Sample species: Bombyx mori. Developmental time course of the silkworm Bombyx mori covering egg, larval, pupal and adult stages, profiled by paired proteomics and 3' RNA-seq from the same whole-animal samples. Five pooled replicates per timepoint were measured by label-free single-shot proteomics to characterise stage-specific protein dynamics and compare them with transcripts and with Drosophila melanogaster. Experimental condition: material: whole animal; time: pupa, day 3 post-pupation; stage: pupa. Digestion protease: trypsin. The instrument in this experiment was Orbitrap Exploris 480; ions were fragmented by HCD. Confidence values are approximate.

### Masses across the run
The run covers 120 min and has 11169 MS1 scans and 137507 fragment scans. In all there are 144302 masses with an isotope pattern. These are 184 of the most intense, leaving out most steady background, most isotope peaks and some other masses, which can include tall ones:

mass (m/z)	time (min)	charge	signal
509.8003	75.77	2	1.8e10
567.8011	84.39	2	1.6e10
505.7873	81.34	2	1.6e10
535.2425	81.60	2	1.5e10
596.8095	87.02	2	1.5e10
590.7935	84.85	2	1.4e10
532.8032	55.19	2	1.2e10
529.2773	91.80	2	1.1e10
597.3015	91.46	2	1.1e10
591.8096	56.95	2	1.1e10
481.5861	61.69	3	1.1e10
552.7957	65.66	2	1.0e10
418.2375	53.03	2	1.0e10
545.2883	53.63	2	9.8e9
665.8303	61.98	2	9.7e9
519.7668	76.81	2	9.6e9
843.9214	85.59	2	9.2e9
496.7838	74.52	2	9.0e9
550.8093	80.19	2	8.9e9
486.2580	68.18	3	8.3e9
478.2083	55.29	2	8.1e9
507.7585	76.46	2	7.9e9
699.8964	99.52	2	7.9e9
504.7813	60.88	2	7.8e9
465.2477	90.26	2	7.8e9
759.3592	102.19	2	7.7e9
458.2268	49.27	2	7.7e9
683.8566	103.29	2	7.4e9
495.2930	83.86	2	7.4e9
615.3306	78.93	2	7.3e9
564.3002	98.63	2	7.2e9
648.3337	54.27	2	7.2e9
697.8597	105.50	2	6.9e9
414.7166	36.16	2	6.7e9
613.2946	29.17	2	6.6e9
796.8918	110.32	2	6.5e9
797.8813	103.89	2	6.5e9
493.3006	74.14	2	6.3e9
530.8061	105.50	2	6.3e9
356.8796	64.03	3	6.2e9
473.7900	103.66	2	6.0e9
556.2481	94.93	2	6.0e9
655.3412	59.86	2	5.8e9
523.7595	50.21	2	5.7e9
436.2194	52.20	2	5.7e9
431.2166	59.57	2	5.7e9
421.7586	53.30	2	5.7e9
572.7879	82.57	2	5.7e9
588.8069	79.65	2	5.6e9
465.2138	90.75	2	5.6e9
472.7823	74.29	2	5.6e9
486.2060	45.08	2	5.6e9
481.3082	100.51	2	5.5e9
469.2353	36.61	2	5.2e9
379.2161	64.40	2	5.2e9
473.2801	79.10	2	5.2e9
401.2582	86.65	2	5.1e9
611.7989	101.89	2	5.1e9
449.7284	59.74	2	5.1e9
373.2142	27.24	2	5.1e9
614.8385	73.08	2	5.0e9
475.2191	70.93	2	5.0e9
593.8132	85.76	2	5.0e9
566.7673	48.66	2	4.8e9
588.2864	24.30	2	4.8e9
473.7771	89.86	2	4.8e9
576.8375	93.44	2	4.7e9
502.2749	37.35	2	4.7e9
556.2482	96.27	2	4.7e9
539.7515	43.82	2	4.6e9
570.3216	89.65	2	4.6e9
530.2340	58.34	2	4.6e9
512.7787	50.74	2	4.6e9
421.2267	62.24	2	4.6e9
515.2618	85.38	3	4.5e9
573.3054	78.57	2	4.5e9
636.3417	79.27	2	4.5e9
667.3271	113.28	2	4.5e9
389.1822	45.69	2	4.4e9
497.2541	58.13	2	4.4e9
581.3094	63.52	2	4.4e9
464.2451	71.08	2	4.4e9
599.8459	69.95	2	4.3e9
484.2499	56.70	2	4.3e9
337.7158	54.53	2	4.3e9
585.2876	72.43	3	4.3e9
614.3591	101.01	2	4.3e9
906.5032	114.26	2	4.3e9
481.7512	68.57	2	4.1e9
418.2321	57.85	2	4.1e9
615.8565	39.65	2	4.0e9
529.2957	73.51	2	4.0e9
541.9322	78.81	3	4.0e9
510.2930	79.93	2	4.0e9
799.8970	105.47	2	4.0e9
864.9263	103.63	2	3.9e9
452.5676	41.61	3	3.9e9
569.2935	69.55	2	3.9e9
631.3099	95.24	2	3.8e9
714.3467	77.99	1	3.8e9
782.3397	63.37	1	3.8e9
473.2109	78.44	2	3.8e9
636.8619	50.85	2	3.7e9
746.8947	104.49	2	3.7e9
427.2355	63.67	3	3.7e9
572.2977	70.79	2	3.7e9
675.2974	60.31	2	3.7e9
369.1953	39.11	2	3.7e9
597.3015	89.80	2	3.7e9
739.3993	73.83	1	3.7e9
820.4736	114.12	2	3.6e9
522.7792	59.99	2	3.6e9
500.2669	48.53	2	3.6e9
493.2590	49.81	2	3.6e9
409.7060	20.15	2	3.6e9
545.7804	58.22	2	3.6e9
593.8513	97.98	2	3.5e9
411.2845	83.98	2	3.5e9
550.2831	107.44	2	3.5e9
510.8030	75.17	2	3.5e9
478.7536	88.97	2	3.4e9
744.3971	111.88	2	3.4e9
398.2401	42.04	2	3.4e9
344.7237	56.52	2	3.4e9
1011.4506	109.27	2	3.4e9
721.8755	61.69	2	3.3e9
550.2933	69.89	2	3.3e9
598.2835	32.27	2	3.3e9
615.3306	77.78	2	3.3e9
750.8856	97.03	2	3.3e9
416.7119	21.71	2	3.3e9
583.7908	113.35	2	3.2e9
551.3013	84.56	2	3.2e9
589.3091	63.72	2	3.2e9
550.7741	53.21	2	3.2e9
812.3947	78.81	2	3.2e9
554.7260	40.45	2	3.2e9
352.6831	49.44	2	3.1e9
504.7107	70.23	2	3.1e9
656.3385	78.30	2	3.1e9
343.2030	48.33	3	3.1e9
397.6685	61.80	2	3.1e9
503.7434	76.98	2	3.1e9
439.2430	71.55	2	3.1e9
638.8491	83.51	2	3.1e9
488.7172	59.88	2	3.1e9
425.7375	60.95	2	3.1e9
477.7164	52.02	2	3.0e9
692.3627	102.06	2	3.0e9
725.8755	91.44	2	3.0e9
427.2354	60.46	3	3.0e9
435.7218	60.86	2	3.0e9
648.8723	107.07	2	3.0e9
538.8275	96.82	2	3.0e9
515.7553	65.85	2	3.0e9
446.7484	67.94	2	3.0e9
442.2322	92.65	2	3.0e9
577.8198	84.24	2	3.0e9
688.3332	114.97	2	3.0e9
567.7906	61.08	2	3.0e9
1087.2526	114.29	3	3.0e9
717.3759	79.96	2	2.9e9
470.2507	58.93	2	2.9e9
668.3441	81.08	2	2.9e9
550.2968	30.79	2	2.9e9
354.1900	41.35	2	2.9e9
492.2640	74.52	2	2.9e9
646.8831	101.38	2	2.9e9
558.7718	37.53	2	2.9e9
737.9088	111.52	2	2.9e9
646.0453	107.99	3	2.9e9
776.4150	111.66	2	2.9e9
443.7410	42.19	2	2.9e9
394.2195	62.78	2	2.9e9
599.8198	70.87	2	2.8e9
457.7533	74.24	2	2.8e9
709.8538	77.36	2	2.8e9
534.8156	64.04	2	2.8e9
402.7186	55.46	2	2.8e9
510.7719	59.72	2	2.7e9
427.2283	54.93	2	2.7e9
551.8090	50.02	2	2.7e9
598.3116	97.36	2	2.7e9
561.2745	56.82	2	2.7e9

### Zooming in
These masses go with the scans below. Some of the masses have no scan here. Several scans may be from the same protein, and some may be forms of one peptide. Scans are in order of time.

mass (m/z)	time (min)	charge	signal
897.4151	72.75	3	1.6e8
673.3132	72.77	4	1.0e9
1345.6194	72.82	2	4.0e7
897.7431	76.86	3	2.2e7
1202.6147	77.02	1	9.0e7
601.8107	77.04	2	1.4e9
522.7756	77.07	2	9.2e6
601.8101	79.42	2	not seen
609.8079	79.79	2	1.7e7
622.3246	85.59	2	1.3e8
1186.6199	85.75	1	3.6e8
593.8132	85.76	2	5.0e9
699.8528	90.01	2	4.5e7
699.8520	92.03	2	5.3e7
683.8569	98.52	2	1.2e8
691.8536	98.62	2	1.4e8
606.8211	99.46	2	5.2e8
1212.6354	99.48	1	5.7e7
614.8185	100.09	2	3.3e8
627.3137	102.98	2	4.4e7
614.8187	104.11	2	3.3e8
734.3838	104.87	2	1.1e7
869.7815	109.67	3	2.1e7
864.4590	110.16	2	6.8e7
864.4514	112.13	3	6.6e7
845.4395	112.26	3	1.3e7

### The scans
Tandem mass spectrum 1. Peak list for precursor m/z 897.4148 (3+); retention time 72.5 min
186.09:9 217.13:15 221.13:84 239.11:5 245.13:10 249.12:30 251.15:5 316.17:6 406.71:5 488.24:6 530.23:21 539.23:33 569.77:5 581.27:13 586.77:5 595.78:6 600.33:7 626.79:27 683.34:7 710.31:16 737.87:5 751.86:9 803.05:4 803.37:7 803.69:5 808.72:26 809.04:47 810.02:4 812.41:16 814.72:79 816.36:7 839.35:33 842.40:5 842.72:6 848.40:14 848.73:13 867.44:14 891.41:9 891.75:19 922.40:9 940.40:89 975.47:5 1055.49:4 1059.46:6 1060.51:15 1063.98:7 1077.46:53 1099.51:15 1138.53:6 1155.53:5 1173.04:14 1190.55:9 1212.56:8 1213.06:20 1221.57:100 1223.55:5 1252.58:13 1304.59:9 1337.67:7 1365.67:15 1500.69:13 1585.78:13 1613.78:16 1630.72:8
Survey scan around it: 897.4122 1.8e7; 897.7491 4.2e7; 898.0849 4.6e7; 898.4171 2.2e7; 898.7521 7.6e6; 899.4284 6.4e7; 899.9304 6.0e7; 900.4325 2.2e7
Peptide: FTPFAQRPDYYNLHTEENYER [confident, 99%]
Protein: Sex-specific storage-protein 2 (SP2, P20613)
Fragment matches: 217.13 int PF-CO; 221.13 a2; 239.11 int HT; 245.13 int PF; 249.12 b2; 251.15 int LH; 316.17 int PFA; 530.23 y8-H2O++; 539.23 y8++; 581.27 y4; 586.77 y9-H2O++; 595.78 y9++; 600.33 int PFAQR; 710.31 y5; 814.72 y19+++; 839.35 y6; 891.41 precursor-H2O+++; 891.75 precursor-NH3+++; 940.40 y7; 1055.49 b17++; 1059.46 y8-H2O; 1060.51 b9; 1063.98 y16++; 1077.46 y8; 1099.51 y17++; 1173.04 y18++; 1190.55 y9; 1212.56 y19-H2O++; 1213.06 y19-NH3++; 1221.57 y19++; 1304.59 y10; 1500.69 b12; 1585.78 a13; 1613.78 b13; 1630.72 y12

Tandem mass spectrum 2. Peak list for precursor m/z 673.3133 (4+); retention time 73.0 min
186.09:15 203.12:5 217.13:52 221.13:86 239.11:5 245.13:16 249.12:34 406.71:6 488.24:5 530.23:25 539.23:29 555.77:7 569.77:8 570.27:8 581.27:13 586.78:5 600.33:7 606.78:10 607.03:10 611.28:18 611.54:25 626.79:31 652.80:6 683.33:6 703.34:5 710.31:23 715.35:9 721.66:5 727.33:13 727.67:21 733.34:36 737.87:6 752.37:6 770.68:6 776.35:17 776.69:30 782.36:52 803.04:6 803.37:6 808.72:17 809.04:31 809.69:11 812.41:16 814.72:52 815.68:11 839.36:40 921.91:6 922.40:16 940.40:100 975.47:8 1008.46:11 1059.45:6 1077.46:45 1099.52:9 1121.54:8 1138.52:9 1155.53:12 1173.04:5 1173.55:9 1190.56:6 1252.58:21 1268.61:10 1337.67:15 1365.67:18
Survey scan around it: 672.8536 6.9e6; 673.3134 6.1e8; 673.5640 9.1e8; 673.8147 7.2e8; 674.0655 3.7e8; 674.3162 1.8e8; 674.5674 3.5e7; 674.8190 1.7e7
The same neutral mass as scan 1, at another charge and at about the same time. The peaks in common include scan 1's y4, y5, y6, y7, y8, y8++, y18++ and y19+++.
Peptide: FTPFAQRPDYYNLHTEENYER [confident, 99%]
Protein: Sex-specific storage-protein 2 (SP2, P20613)
Fragment matches: 217.13 int PF-CO; 221.13 a2; 239.11 int HT; 245.13 int PF; 249.12 b2; 530.23 y8-H2O++; 539.23 y8++; 581.27 y4; 586.78 y9-H2O++; 600.33 int PFAQR; 611.28 y19++++; 611.54 y19++++ M+1; 652.80 y10++; 710.31 y5; 733.34 y17+++; 782.36 y18+++; 814.72 y19+++; 839.36 y6; 921.91 y14++; 922.40 y7-H2O; 940.40 y7; 1059.45 y8-H2O; 1077.46 y8; 1173.04 y18++; 1173.55 y18++ M+1

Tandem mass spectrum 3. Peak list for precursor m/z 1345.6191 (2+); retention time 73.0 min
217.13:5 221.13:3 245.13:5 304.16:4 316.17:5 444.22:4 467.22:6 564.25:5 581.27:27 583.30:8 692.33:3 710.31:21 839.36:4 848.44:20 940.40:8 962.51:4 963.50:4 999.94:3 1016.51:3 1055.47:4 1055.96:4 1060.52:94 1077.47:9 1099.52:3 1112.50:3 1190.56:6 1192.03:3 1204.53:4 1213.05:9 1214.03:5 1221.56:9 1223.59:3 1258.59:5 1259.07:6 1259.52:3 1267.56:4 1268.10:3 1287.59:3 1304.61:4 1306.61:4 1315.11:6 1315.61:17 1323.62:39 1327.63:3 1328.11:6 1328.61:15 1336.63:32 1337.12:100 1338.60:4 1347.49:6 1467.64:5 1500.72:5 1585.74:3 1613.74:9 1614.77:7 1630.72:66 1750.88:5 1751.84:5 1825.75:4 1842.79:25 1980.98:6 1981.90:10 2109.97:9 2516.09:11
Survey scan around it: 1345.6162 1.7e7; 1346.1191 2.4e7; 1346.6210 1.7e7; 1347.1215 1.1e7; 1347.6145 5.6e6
Same neutral mass as scan 2, in a different charge state and at about the same time. The peaks in common include scan 2's y4, y5, y6, y7 and y8.
Peptide: FTPFAQRPDYYNLHTEENYER [confident, 99%]
Protein: Sex-specific storage-protein 2 (SP2, P20613)
Fragment matches: 217.13 int PF-CO; 221.13 a2; 245.13 int PF; 304.16 y2; 316.17 int PFA; 444.22 int PFAQ; 467.22 y3; 564.25 y4-NH3; 581.27 y4; 692.33 b6; 710.31 y5; 839.36 y6; 848.44 b7; 940.40 y7; 999.94 y15++; 1055.47 b17++; 1060.52 b9; 1077.47 y8; 1112.50 b18++; 1190.56 y9; 1213.05 y19-NH3++; 1221.56 y19++; 1223.59 b10; 1304.61 y10; 1336.63 precursor-H2O++; 1337.12 precursor-NH3++; 1467.64 y11; 1500.72 b12; 1630.72 y12; 1825.75 y14-NH3; 1842.79 y14; 1981.90 y15-NH3; 2109.97 b17; 2516.09 b20

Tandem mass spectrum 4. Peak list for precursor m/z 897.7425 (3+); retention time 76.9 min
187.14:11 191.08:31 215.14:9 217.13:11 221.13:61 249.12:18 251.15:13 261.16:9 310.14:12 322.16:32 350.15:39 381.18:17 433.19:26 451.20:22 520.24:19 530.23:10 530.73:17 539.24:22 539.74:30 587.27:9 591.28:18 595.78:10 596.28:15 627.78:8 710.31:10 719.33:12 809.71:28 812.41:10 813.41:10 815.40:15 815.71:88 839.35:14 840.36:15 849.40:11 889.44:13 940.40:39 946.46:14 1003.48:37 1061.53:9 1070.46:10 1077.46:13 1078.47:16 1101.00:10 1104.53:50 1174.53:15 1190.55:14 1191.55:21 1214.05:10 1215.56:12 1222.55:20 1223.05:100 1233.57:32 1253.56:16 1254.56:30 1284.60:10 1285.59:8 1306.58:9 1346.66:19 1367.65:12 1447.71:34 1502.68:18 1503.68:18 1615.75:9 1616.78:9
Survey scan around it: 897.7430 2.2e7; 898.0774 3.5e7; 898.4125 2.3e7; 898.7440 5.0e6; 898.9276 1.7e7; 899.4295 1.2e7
Against scan 2, this peptide measures about 0.98 Da heavier. The peaks in common include scan 2's b2, y5, y6, y7, y8 and y8++.
Peptide: FTPFAQRPDYYN(+0.98)LHTEENYER [possible, 50%]; or FTPFAQ(+0.98)RPDYYNLHTEENYER [unlikely, 15%]
Too few site-determining ions to place the modification firmly.
Protein: Sex-specific storage-protein 2 (SP2, P20613), if the peptide is right
Fragment matches (top candidate): 221.13 a2; 249.12 b2; 530.23 y8-H2O++; 539.24 y8++; 595.78 y9++; 710.31 y5; 839.35 y6; 840.36 y6 M+1; 940.40 y7; 1077.46 y8; 1078.47 y8 M+1; 1190.55 y9

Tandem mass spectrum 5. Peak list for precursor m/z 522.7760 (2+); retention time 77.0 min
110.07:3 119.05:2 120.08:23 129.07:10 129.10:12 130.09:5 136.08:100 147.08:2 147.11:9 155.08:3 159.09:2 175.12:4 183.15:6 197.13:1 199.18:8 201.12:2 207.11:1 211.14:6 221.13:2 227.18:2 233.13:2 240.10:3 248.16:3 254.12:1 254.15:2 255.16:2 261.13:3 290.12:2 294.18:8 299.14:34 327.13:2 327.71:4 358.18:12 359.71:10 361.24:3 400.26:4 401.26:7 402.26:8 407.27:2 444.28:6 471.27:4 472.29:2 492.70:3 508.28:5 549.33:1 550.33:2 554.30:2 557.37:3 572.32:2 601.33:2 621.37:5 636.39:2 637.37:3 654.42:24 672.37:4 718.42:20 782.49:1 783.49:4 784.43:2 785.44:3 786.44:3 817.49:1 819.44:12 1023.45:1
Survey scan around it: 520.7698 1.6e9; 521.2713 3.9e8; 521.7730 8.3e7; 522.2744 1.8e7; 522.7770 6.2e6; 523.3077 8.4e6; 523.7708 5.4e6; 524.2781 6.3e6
Peptide: YYPLM(+15.99)LTK [confident, 99%]
Protein: Sex-specific storage-protein 2 (SP2, P20613)
Fragment matches: 129.10 y1-H2O; 130.09 y1-NH3; 136.08 immonium Y; 147.11 y1; 183.15 int PL-CO; 211.14 int PL; 248.16 y2; 261.13 int LM(+15.99); 299.14 a2; 327.13 b2; 327.71 y6-CH4SO++; 358.18 int PLM(+15.99); 359.71 y6++; 361.24 y3; 444.28 y4-CH4SO; 471.27 int PLM(+15.99)L; 508.28 y4; 557.37 y5-CH4SO; 572.32 int PLM(+15.99)LT; 621.37 y5; 654.42 y6-CH4SO; 718.42 y6; 817.49 y7-CH4SO

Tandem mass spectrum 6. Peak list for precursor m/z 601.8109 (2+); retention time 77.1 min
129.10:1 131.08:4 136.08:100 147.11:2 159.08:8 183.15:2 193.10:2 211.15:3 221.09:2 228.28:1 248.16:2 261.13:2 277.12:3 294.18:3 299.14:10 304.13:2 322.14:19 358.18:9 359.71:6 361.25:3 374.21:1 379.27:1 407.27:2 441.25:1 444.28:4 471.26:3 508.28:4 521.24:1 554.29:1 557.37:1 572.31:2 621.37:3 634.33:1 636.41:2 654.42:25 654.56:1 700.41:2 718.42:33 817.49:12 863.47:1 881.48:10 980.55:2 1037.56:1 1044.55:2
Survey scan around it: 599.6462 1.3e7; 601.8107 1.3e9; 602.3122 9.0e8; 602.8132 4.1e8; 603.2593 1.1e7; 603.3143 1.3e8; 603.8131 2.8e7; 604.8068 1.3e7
Against scan 5, this peptide measures about 158.07 Da heavier. The two peak together, so the shorter may have broken off the longer in the ion source. Shared peaks include that scan's y1, y2, y3, y4, y5, y6 and y6++.
Peptide: TGYYPLM(+15.99)LTK [confident, 99%]
Protein: Sex-specific storage-protein 2 (SP2, P20613)
Fragment matches: 129.10 y1-H2O; 131.08 a2; 136.08 immonium Y; 147.11 y1; 159.08 b2; 183.15 int PL-CO; 193.10 int GY-CO; 211.15 int PL; 221.09 int GY; 248.16 y2; 261.13 int LM(+15.99); 304.13 b3-H2O; 322.14 b3; 358.18 int PLM(+15.99); 359.71 y6++; 361.25 y3; 374.21 int YPL; 441.25 y7++; 444.28 y4-CH4SO; 508.28 y4; 521.24 int YPLM(+15.99); 557.37 y5-CH4SO; 572.31 int PLM(+15.99)LT; 621.37 y5; 654.42 y6-CH4SO; 700.41 y6-H2O; 718.42 y6; 817.49 y7-CH4SO; 863.47 y7-H2O; 881.48 y7; 980.55 y8-CH4SO; 1037.56 y9-CH4SO; 1044.55 y8

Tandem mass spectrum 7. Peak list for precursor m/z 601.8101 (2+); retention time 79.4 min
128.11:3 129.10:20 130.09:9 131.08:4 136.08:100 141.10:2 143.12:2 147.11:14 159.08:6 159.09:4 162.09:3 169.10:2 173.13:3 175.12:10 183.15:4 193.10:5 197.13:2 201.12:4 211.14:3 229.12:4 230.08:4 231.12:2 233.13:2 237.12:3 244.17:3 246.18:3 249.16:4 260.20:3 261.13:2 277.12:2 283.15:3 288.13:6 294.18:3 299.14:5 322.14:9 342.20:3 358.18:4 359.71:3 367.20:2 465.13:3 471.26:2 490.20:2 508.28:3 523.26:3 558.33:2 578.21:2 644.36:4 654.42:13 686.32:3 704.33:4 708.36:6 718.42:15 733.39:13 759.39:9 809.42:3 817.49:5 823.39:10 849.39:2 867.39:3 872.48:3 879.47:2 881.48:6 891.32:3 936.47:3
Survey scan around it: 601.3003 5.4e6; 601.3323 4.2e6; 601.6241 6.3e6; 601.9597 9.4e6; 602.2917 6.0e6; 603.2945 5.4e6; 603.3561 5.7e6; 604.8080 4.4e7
Same precursor as scan 6, but 2 min later. Recurring here: scan 6's b2, b3, y1, y4, y6, y6++ and y7.
Peptide: TGYYPLM(+15.99)LTK [confident, 98%]
Protein: Sex-specific storage-protein 2 (SP2, P20613)
Fragment matches: 129.10 y1-H2O; 130.09 y1-NH3; 131.08 a2; 136.08 immonium Y; 147.11 y1; 159.08 b2; 183.15 int PL-CO; 211.14 int PL; 233.13 int YP-CO; 261.13 int YP; 322.14 b3; 358.18 int PLM(+15.99); 359.71 y6++; 471.26 int PLM(+15.99)L; 508.28 y4; 654.42 y6-CH4SO; 718.42 y6; 881.48 y7

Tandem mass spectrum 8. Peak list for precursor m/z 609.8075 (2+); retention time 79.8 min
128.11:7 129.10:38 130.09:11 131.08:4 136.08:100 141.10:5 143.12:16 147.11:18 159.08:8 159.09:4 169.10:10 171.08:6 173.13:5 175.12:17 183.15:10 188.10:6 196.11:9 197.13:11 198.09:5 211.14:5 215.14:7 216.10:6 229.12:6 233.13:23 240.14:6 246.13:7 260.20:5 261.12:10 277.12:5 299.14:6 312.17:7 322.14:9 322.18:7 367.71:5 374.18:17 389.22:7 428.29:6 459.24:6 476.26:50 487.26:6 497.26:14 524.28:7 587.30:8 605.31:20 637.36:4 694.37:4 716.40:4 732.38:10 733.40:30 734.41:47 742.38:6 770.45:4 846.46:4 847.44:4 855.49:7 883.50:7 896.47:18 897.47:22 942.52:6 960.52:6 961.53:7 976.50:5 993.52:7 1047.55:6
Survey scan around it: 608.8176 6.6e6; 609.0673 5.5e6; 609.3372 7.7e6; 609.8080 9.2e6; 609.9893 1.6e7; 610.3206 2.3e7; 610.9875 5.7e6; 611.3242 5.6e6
Compared with scan 6, this peptide measures about 15.99 Da heavier. The peaks in common include that scan's b2, b3 and y1. Moved by the same mass, divided by the ion's charge: that scan's y4 to 524.28, y5 to 637.36, y6 to 734.41, y6++ to 367.71, y7 to 897.47.
Peptide: TGYYPLM(+31.99)LTK [probable, 85%]
Protein: Sex-specific storage-protein 2 (SP2, P20613)
Fragment matches: 129.10 y1-H2O; 130.09 y1-NH3; 131.08 a2; 136.08 immonium Y; 147.11 y1; 159.08 b2; 322.14 b3; 367.71 y6++; 374.18 int PLM(+31.99); 487.26 int PLM(+31.99)L; 524.28 y4; 637.36 y5; 716.40 y6-H2O; 734.41 y6; 897.47 y7

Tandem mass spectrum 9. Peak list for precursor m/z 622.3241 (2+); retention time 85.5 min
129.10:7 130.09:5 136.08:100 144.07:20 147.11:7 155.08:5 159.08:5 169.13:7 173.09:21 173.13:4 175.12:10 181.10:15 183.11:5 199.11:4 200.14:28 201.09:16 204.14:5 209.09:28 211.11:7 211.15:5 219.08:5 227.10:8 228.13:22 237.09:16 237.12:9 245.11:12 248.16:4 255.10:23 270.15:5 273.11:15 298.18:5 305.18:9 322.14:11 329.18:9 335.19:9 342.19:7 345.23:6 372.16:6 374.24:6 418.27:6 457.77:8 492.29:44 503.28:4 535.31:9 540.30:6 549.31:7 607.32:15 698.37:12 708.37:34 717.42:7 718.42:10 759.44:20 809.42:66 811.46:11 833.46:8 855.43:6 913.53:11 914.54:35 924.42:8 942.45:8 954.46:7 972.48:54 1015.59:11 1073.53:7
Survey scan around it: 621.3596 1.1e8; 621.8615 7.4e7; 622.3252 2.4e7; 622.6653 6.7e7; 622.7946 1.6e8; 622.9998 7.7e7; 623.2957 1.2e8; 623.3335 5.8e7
Peptide: TGYYPLM(+57.02)LTK [possible, 45%]
Protein: Sex-specific storage-protein 2 (SP2, P20613), if the peptide is right
Fragment matches: 129.10 y1-H2O; 130.09 y1-NH3; 136.08 immonium Y; 147.11 y1; 159.08 b2; 248.16 y2; 322.14 b3; 549.31 y4; 759.44 y6

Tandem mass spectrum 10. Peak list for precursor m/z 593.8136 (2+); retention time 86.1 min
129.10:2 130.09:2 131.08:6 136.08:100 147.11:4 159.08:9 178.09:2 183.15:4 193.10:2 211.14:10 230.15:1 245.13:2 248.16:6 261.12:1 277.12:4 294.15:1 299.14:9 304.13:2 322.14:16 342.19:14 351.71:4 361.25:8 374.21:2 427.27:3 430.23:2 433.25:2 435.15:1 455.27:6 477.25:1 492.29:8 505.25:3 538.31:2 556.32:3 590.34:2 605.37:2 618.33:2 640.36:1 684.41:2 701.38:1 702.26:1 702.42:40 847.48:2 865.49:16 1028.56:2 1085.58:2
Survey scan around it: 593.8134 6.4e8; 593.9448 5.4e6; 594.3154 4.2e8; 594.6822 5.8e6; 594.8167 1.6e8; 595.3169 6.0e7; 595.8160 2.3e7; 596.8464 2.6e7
Against scan 7, the neutral mass is about 15.99 Da lighter. Recurring here: scan 7's b2, b3 and y1. Shifted by that mass, divided by the ion's charge: that scan's y4 to 492.29, y6 to 702.42, y6++ to 351.71, y7 to 865.49.
Peptide: TGYYPLMLTK [confident, 99%]
Protein: Sex-specific storage-protein 2 (SP2, P20613)
Fragment matches: 129.10 y1-H2O; 130.09 y1-NH3; 131.08 a2; 136.08 immonium Y; 147.11 y1; 159.08 b2; 183.15 int PL-CO; 211.14 int PL; 230.15 y2-H2O; 245.13 int LM; 248.16 y2; 261.12 int YP; 294.15 a3; 304.13 b3-H2O; 322.14 b3; 342.19 int PLM; 351.71 y6++; 361.25 y3; 374.21 int YPL; 433.25 y7++; 455.27 int PLML; 492.29 y4; 505.25 int YPLM; 556.32 int PLMLT; 605.37 y5; 684.41 y6-H2O; 702.42 y6; 847.48 y7-H2O; 865.49 y7; 1028.56 y8; 1085.58 y9

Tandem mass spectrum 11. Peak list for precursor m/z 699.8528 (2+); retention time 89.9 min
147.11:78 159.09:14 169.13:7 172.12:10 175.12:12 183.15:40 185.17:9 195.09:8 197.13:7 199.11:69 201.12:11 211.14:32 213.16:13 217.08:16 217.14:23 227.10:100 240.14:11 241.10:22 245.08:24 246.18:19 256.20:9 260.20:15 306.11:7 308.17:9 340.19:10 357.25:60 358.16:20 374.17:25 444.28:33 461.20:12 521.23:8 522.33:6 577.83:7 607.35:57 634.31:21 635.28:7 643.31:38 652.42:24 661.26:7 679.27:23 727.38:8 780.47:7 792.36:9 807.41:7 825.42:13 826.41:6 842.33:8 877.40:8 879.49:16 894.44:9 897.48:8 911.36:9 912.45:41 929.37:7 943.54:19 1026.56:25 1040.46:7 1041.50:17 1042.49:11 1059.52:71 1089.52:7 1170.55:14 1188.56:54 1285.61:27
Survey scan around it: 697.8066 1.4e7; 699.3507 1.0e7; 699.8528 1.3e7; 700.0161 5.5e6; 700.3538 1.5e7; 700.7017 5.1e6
Peptide: IPEFSW(+31.99)YSPIK [probable, 90%]
Protein: Sex-specific storage-protein 2 (SP2, P20613)
Fragment matches: 147.11 y1; 159.09 immonium W; 183.15 a2; 199.11 int PE-CO; 211.14 b2; 227.10 int PE; 260.20 y2; 306.11 int SW(+31.99); 340.19 b3; 357.25 y3; 374.17 int PEF; 444.28 y4; 607.35 y5; 634.31 y10-H2O++; 643.31 y10++; 679.27 int PEFSW(+31.99); 792.36 b6; 807.41 y6-H2O; 825.42 y6; 842.33 int PEFSW(+31.99)Y; 894.44 y7-H2O; 912.45 y7; 1041.50 y8-H2O; 1042.49 y8-NH3; 1059.52 y8; 1170.55 y9-H2O; 1188.56 y9; 1285.61 y10

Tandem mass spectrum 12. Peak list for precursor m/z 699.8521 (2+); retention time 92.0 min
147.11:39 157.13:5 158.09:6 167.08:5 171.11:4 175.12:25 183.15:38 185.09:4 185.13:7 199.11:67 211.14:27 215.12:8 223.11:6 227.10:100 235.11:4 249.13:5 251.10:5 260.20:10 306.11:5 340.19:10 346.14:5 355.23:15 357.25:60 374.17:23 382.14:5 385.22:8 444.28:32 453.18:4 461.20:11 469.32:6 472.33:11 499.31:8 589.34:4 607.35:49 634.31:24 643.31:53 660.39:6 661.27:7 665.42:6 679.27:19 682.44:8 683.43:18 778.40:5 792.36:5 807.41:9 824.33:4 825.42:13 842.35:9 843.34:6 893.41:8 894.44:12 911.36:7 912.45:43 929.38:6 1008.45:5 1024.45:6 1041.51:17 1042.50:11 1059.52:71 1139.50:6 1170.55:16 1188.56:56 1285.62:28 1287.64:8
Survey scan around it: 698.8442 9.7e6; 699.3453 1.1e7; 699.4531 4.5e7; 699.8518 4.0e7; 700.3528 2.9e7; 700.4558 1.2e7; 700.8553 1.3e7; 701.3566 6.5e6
The same precursor as scan 11, but 2 min later. The peaks in common include scan 11's y4, y5, y6, y7, y8, y9, y10 and y10++.
Peptide: IPEFSW(+31.99)YSPIK [probable, 90%]
Protein: Sex-specific storage-protein 2 (SP2, P20613)
Fragment matches: 147.11 y1; 167.08 int SP-H2O; 183.15 a2; 185.09 int SP; 199.11 int PE-CO; 211.14 b2; 223.11 int YS-CO; 227.10 int PE; 235.11 int FS; 251.10 int YS; 260.20 y2; 306.11 int SW(+31.99); 340.19 b3; 357.25 y3; 374.17 int PEF; 382.14 int W(+31.99)Y; 444.28 y4; 453.18 int FSW(+31.99); 461.20 int PEFS; 589.34 y5-H2O; 607.35 y5; 634.31 y10-H2O++; 643.31 y10++; 679.27 int PEFSW(+31.99); 792.36 b6; 807.41 y6-H2O; 825.42 y6; 894.44 y7-H2O; 912.45 y7; 1024.45 b8-H2O; 1041.51 y8-H2O; 1042.50 y8-NH3; 1059.52 y8; 1139.50 b9; 1170.55 y9-H2O; 1188.56 y9; 1285.62 y10

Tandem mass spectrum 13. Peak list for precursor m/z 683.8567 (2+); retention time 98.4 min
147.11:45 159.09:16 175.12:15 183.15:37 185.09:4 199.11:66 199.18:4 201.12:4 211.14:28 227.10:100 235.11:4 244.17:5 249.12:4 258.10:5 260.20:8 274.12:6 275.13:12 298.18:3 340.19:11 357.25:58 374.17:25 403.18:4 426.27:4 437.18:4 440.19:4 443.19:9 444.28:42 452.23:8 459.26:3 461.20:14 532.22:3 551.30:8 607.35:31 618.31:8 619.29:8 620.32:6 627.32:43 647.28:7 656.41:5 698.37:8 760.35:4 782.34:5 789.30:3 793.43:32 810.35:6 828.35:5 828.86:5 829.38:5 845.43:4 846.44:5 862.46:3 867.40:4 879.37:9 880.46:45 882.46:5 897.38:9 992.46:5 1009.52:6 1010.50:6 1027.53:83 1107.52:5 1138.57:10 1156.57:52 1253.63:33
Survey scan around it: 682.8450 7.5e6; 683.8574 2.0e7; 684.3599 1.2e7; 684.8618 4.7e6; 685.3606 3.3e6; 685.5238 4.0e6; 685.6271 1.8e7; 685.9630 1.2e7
Compared with scan 12, the neutral mass is about 31.99 Da lighter. Shared peaks include that scan's b2, b3, y1, y2, y3, y4 and y5. Moved by the same mass: that scan's b9 to 1107.52, y6 to 793.43, y7 to 880.46, y8 to 1027.53, y9 to 1156.57.
Peptide: IPEFSWYSPIK [confident, 99%]
Protein: Sex-specific storage-protein 2 (SP2, P20613)
Fragment matches: 147.11 y1; 159.09 immonium W; 183.15 a2; 185.09 int SP; 199.11 int PE-CO; 211.14 b2; 227.10 int PE; 235.11 int FS; 260.20 y2; 274.12 int SW; 298.18 int SPI; 340.19 b3; 357.25 y3; 374.17 int PEF; 426.27 y4-H2O; 437.18 int SWY; 444.28 y4; 461.20 int PEFS; 607.35 y5; 618.31 y10-H2O++; 627.32 y10++; 647.28 int PEFSW; 793.43 y6; 810.35 int PEFSWY; 862.46 y7-H2O; 880.46 y7; 992.46 b8-H2O; 1009.52 y8-H2O; 1010.50 y8-NH3; 1027.53 y8; 1107.52 b9; 1138.57 y9-H2O; 1156.57 y9; 1253.63 y10

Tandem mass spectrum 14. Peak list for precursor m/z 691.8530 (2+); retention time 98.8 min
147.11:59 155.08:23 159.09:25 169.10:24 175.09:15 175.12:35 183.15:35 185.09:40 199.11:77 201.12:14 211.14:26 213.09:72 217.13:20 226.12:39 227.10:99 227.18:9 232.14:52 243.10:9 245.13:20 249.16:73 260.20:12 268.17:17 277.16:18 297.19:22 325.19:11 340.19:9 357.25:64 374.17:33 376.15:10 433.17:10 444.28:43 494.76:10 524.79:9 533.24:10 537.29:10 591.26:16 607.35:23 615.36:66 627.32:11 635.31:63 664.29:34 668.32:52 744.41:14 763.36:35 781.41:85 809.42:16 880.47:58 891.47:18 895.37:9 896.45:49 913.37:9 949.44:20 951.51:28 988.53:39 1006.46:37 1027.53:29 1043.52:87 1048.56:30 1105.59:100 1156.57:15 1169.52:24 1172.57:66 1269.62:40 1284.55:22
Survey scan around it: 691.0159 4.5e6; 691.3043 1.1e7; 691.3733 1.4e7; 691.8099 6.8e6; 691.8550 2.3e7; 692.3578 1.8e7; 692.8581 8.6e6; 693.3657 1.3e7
Against scan 13, the neutral mass is about 15.99 Da heavier. Shared peaks include that scan's b2, b3, y1, y2, y3, y4 and y5. Moved by the same mass: that scan's y6 to 809.42, y7 to 896.45, y8 to 1043.52, y9 to 1172.57, y10 to 1269.62.
Peptide: IPEFSW(+15.99)YSPIK [probable, 90%]
Protein: Sex-specific storage-protein 2 (SP2, P20613)
Fragment matches: 147.11 y1; 159.09 immonium W; 183.15 a2; 211.14 b2; 260.20 y2; 340.19 b3; 357.25 y3; 374.17 int PEF; 444.28 y4; 607.35 y5; 635.31 y10++; 809.42 y6; 896.45 y7; 1043.52 y8; 1172.57 y9; 1269.62 y10

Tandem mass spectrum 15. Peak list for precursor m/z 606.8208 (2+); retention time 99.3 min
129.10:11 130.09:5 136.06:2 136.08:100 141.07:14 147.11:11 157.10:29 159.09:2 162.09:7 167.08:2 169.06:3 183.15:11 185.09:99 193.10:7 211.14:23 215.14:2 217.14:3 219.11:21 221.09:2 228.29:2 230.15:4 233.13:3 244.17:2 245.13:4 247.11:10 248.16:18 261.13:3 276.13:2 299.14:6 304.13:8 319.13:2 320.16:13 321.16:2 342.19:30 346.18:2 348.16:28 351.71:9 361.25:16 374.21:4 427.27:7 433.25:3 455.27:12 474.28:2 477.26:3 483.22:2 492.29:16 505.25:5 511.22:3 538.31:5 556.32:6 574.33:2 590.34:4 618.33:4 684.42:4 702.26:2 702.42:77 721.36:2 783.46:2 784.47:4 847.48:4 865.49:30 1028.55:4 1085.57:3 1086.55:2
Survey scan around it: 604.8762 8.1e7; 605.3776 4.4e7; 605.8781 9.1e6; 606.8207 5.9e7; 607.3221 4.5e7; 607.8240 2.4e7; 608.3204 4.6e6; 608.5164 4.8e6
Relative to scan 10, the neutral mass is about 26.01 Da heavier. Recurring here: that scan's y3, y4, y6, y6++, y7, y7++, y8 and y9. Moved by the same mass: scan 10's b2 to 185.09, b3 to 348.16.
Peptide: (+26.02)-TGYYPLMLTK [probable, 85%]
Protein: Sex-specific storage-protein 2 (SP2, P20613)
Fragment matches: 129.10 y1-H2O; 130.09 y1-NH3; 136.08 immonium Y; 147.11 y1; 157.10 a2; 167.08 b2-H2O; 183.15 int PL-CO; 185.09 b2; 193.10 int GY-CO; 211.14 int PL; 215.14 int LT; 217.14 int LM-CO; 221.09 int GY; 230.15 y2-H2O; 233.13 int YP-CO; 245.13 int LM; 248.16 y2; 261.13 int YP; 320.16 a3; 342.19 int PLM; 346.18 int MLT; 348.16 b3; 351.71 y6++; 361.25 y3; 374.21 int YPL; 433.25 y7++; 455.27 int PLML; 474.28 y4-H2O; 483.22 a4; 492.29 y4; 505.25 int YPLM; 511.22 b4; 556.32 int PLMLT; 702.42 y6; 721.36 b6; 847.48 y7-H2O; 865.49 y7; 1028.55 y8; 1085.57 y9

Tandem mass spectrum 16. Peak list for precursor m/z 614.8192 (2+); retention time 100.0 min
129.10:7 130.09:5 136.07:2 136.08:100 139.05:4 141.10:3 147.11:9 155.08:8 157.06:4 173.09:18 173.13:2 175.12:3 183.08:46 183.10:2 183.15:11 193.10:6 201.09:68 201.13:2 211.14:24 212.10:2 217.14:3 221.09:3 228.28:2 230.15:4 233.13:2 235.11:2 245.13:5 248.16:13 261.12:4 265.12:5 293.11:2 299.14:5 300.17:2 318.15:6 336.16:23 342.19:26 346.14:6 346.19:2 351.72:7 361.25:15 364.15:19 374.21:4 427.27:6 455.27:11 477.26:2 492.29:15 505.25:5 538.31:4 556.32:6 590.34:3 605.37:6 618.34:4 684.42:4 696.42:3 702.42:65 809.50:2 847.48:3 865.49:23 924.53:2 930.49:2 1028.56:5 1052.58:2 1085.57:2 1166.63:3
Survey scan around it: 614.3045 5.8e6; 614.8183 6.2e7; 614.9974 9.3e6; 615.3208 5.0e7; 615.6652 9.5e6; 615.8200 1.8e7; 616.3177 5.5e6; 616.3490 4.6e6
Compared with scan 10, this peptide measures about 42.01 Da heavier. Recurring here: scan 10's y3, y4, y5, y6, y6++, y7, y8 and y9. Shifted by that mass: scan 10's b2 to 201.09, b3 to 364.15.
Peptide: (+42.01)-TGYYPLMLTK [probable, 90%]
Protein: Sex-specific storage-protein 2 (SP2, P20613)
Fragment matches: 129.10 y1-H2O; 130.09 y1-NH3; 136.08 immonium Y; 147.11 y1; 173.09 a2; 183.08 b2-H2O; 183.15 int PL-CO; 193.10 int GY-CO; 201.09 b2; 211.14 int PL; 217.14 int LM-CO; 221.09 int GY; 230.15 y2-H2O; 233.13 int YP-CO; 245.13 int LM; 248.16 y2; 261.12 int YP; 336.16 a3; 342.19 int PLM; 346.14 b3-H2O; 351.72 y6++; 361.25 y3; 364.15 b3; 374.21 int YPL; 455.27 int PLML; 492.29 y4; 505.25 int YPLM; 556.32 int PLMLT; 605.37 y5; 684.42 y6-H2O; 702.42 y6; 847.48 y7-H2O; 865.49 y7; 1028.56 y8; 1085.57 y9

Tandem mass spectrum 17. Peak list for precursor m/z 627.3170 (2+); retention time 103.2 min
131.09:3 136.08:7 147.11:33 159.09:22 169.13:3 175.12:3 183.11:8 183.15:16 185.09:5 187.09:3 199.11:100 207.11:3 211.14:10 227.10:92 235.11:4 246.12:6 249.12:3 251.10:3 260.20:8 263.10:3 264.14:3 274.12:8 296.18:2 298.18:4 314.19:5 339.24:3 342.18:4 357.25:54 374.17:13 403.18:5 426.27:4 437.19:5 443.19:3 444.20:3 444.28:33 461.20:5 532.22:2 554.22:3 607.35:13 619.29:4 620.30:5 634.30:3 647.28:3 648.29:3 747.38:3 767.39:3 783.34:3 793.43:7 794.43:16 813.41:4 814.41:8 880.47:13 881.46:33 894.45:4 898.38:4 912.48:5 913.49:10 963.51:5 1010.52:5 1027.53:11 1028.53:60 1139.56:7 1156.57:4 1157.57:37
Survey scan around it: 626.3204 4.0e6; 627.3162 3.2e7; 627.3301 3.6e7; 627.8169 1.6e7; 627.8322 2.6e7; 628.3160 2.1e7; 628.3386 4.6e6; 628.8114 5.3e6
Compared with scan 13, the neutral mass is about 113.08 Da lighter. Recurring here: that scan's y2, y3, y4, y5, y6, y7, y8 and y9. Moved by the same mass: scan 13's b3 to 227.10 (b2 here).
Peptide: PEFSWYSPIK [confident, 99%]
Protein: Sex-specific storage-protein 2 (SP2, P20613)
Fragment matches: 136.08 immonium Y; 147.11 y1; 159.09 immonium W; 183.15 int PI-CO; 185.09 int SP; 199.11 a2; 207.11 int FS-CO; 211.14 int PI; 227.10 b2; 235.11 int FS; 246.12 int SW-CO; 251.10 int YS; 260.20 y2; 274.12 int SW; 298.18 int SPI; 339.24 y3-H2O; 357.25 y3; 374.17 b3; 426.27 y4-H2O; 437.19 int SWY; 443.19 b4-H2O; 444.28 y4; 461.20 b4; 607.35 y5; 619.29 a5; 647.28 b5; 793.43 y6; 880.47 y7; 1027.53 y8; 1156.57 y9

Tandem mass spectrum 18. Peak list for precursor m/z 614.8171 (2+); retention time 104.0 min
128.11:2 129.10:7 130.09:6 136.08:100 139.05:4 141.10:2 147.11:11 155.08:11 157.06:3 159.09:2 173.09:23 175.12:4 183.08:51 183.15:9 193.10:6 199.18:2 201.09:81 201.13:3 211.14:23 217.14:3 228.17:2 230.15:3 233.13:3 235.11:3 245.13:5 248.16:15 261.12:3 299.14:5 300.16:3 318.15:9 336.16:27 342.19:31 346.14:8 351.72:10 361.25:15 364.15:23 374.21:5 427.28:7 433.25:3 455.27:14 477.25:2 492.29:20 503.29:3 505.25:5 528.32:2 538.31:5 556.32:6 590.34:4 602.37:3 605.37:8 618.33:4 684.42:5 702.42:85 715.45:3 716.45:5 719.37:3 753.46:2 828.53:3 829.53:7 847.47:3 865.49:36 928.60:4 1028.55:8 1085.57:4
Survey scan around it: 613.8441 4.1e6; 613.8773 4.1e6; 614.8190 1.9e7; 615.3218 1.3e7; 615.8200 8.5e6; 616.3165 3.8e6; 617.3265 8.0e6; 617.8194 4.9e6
The same precursor as scan 16, but 4 min later. Recurring here: scan 16's y3, y4, y5, y6, y6++, y7, y8 and y9.
Peptide: (+42.01)-TGYYPLMLTK [probable, 90%]
Protein: Sex-specific storage-protein 2 (SP2, P20613)
Fragment matches: 129.10 y1-H2O; 130.09 y1-NH3; 136.08 immonium Y; 147.11 y1; 173.09 a2; 183.08 b2-H2O; 183.15 int PL-CO; 201.09 b2; 211.14 int PL; 217.14 int LM-CO; 230.15 y2-H2O; 233.13 int YP-CO; 245.13 int LM; 248.16 y2; 261.12 int YP; 336.16 a3; 342.19 int PLM; 346.14 b3-H2O; 351.72 y6++; 361.25 y3; 364.15 b3; 374.21 int YPL; 433.25 y7++; 455.27 int PLML; 492.29 y4; 505.25 int YPLM; 556.32 int PLMLT; 605.37 y5; 684.42 y6-H2O; 702.42 y6; 847.47 y7-H2O; 865.49 y7; 1028.55 y8; 1085.57 y9

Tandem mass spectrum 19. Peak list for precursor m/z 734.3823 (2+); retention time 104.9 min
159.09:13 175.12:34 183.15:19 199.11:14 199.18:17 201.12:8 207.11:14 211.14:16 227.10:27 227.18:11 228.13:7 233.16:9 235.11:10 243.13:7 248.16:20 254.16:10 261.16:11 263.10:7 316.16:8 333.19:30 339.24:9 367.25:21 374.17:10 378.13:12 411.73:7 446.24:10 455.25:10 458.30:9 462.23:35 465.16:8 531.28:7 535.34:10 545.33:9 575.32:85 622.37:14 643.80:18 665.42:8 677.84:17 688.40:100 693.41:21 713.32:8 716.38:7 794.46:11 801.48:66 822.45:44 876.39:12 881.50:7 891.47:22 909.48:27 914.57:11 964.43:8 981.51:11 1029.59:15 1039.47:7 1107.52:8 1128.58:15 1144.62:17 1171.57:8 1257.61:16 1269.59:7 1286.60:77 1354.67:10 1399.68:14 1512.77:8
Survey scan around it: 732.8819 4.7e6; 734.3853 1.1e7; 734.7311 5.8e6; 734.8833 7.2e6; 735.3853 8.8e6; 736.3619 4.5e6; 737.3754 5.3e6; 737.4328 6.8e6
Relative to scan 13, the neutral mass is about 101.05 Da heavier. Recurring here: scan 13's b2 and b9. Shifted by that mass: scan 13's y1 to 248.16 (y2 here), y3 to 458.30 (y4 here), y4 to 545.33 (y5 here), y7 to 981.51 (y8 here), y8 to 1128.58 (y9 here).
Peptide: IPEFSWYSPIKT [probable, 90%]
Protein: Sex-specific storage-protein 2 (SP2, P20613)
Fragment matches: 159.09 immonium W; 183.15 a2; 211.14 b2; 248.16 y2; 458.30 y4; 545.33 y5; 677.84 y11++; 981.51 y8; 1107.52 b9; 1128.58 y9; 1257.61 y10; 1354.67 y11

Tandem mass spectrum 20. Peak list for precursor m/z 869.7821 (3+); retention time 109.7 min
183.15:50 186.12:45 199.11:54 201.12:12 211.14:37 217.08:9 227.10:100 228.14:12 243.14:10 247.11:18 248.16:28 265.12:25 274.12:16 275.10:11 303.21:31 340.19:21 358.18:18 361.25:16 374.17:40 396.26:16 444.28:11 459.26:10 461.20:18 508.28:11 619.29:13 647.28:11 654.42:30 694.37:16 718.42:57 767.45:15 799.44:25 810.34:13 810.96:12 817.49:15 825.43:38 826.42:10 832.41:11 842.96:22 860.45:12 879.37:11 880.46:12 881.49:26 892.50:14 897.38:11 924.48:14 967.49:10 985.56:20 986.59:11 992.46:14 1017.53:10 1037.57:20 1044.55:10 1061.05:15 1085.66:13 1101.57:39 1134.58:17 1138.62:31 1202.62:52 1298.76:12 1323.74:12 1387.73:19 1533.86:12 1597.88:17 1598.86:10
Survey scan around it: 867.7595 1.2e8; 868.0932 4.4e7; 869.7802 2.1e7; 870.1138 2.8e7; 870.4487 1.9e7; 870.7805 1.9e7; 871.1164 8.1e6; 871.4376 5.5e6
Against scan 6, the neutral mass is about 1404.72 Da heavier. Shared peaks include scan 6's y2, y3, y4, y6, y7 and y8.
Peptide: IPEFSWYSPIK(+57.02)TGYYPLM(+15.99)LTK [probable, 90%]
Protein: Sex-specific storage-protein 2 (SP2, P20613)
Fragment matches: 183.15 a2; 211.14 b2; 248.16 y2; 340.19 b3; 358.18 int PLM(+15.99); 361.25 y3; 374.17 int PEF; 396.26 int PIK(+57.02); 444.28 y4-CH4SO; 508.28 y4; 654.42 y6-CH4SO; 694.37 y11++; 718.42 y6; 799.44 y13++; 810.96 y14-CH4SO++; 842.96 y14++; 881.49 y7; 924.48 y15++; 992.46 b8-H2O; 1017.53 y16++; 1037.57 y9-CH4SO; 1044.55 y8; 1061.05 y17++; 1101.57 y9; 1134.58 y18++; 1138.62 y10-CH4SO; 1202.62 y10; 1323.74 y11-CH4SO; 1387.73 y11; 1597.88 y13

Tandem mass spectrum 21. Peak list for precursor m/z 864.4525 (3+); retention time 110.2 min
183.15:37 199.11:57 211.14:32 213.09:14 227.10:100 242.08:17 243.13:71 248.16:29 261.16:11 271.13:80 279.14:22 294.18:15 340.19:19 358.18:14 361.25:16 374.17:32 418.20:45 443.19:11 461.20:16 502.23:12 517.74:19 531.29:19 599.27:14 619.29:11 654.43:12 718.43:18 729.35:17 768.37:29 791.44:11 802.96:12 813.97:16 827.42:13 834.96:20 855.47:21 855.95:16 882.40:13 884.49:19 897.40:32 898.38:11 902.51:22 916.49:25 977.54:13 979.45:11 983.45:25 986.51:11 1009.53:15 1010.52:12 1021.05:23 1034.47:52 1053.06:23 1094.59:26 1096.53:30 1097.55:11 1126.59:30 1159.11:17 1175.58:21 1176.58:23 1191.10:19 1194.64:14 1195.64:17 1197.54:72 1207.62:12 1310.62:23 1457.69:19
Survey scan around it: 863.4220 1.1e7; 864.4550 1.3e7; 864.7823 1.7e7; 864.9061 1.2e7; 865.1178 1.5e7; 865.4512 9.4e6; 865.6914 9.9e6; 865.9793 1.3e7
Peptide: IPEFSWYSPIK(+57.02)TGYYPLMLTK [unlikely, 30%]; or IPEFSWYSPIKTGYYPLM(+57.02)LTK [unlikely, 10%]
Too few site-determining ions to place the modification firmly.
Protein: Sex-specific storage-protein 2 (SP2, P20613), if the peptide is right
Fragment matches (top candidate): 183.15 a2; 211.14 b2; 248.16 y2; 294.18 y5-H2O++; 340.19 b3; 361.25 y3; 791.44 y13++; 834.96 y14++; 916.49 y15++; 1009.53 y16++; 1053.06 y17++; 1126.59 y18++; 1191.10 y19++

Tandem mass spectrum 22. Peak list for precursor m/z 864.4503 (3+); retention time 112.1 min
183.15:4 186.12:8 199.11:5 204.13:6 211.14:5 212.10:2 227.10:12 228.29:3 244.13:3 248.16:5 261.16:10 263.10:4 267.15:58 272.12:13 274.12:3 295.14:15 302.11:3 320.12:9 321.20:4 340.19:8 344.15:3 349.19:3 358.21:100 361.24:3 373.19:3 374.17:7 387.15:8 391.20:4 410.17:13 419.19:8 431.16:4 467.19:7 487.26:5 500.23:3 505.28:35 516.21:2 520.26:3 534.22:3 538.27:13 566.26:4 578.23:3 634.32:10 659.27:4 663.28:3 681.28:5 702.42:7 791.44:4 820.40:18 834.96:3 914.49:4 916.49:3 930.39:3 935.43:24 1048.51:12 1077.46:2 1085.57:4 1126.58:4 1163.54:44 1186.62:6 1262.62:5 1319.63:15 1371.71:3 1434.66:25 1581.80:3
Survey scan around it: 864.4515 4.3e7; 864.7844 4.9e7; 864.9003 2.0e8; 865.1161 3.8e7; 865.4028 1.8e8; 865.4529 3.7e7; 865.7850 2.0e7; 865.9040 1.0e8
Peptide: IPEFSWYSPIK(+57.02)TGYYPLMLTK [possible, 40%]
Protein: Sex-specific storage-protein 2 (SP2, P20613), if the peptide is right
Fragment matches: 183.15 a2; 211.14 b2; 248.16 y2; 361.24 y3; 487.26 b4; 702.42 y6; 791.44 y13++; 834.96 y14++; 916.49 y15++; 1085.57 y9; 1126.58 y18++; 1186.62 y10

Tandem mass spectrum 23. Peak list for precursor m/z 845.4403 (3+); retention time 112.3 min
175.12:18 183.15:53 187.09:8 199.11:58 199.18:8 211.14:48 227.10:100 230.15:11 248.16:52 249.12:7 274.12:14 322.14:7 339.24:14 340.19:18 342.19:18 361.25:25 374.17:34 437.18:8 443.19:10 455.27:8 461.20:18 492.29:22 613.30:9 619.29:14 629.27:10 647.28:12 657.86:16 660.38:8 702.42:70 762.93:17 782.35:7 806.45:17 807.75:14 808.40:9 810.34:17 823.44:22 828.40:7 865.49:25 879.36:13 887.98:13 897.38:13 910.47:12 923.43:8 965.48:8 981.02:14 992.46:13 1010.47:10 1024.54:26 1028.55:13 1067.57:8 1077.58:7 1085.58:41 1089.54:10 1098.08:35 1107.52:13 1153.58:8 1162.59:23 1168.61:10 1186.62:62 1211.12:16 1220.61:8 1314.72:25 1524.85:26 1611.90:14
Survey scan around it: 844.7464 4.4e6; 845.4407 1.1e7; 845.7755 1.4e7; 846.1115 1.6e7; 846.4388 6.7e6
Relative to scan 20, the neutral mass is about 73.03 Da lighter. Recurring here: scan 20's b2, b3, y2 and y3. Shifted by that mass, divided by the ion's charge: scan 20's y9 to 1028.55 (y8 here), y11 to 1314.72, y11++ to 657.86, y13 to 1524.85, y13++ to 762.93.
Peptide: IPEFSWYSPIKTGYYPLMLTK [confident, 99%]
Protein: Sex-specific storage-protein 2 (SP2, P20613)
Fragment matches: 183.15 a2; 199.11 int PE-CO; 211.14 b2; 227.10 int PE; 230.15 y2-H2O; 248.16 y2; 274.12 int SW; 339.24 int PIK; 340.19 b3; 342.19 int PLM; 361.25 y3; 374.17 int PEF; 437.18 int SWY; 455.27 int PLML; 461.20 int PEFS; 492.29 y4; 647.28 int PEFSW; 657.86 y11++; 702.42 y6; 762.93 y13++; 806.45 y14++; 807.75 y20+++; 865.49 y7; 887.98 y15++; 923.43 b7; 965.48 b16++; 981.02 y16++; 992.46 b8-H2O; 1010.47 b8; 1024.54 y17++; 1028.55 y8; 1067.57 y9-H2O; 1085.58 y9; 1098.08 y18++; 1107.52 b9; 1153.58 y19-H2O++; 1162.59 y19++; 1168.61 y10-H2O; 1186.62 y10; 1211.12 y20++; 1220.61 b10; 1314.72 y11; 1524.85 y13; 1611.90 y14

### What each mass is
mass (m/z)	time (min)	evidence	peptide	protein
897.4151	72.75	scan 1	FTPFAQRPDYYNLHTEENYER	SP2
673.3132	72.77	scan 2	FTPFAQRPDYYNLHTEENYER	SP2
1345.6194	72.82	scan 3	FTPFAQRPDYYNLHTEENYER	SP2
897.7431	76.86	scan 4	FTPFAQRPDYYN(+0.98)LHTEENYER (uncertain)	SP2, if the peptide is right
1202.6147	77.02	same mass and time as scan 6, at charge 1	TGYYPLM(+15.99)LTK	SP2
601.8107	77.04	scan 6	TGYYPLM(+15.99)LTK	SP2
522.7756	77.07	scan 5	YYPLM(+15.99)LTK	SP2
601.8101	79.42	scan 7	TGYYPLM(+15.99)LTK	SP2
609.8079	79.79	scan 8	TGYYPLM(+31.99)LTK	SP2
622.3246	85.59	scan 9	TGYYPLM(+57.02)LTK (only a guess)	SP2, if the peptide is right
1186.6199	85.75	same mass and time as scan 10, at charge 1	TGYYPLMLTK	SP2
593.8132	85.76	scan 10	TGYYPLMLTK	SP2
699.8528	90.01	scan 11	IPEFSW(+31.99)YSPIK	SP2
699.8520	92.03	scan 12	IPEFSW(+31.99)YSPIK	SP2
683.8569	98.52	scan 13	IPEFSWYSPIK	SP2
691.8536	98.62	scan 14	IPEFSW(+15.99)YSPIK	SP2
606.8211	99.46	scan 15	(+26.02)-TGYYPLMLTK	SP2
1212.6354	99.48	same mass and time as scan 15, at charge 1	(+26.02)-TGYYPLMLTK	SP2
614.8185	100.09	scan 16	(+42.01)-TGYYPLMLTK	SP2
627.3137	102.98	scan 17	PEFSWYSPIK	SP2
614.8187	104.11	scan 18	(+42.01)-TGYYPLMLTK	SP2
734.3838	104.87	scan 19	IPEFSWYSPIKT	SP2
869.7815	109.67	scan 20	IPEFSWYSPIK(+57.02)TGYYPLM(+15.99)LTK	SP2
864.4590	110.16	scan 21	IPEFSWYSPIK(+57.02)TGYYPLMLTK (only a guess)	SP2, if the peptide is right
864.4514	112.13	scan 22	IPEFSWYSPIK(+57.02)TGYYPLMLTK (only a guess)	SP2, if the peptide is right
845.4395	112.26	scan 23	IPEFSWYSPIKTGYYPLMLTK	SP2

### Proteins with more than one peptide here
- Scans 1, 2, 3, 5, 6, 7, 8, 10, 11, 12, 13, 14, 15, 16, 17, 18, 19, 20 and 23: 7 peptides of Sex-specific storage-protein 2 (SP2, P20613). These scans cover residues 288-329 of its 704 residues. Scans 4, 9, 21 and 22 may belong here too.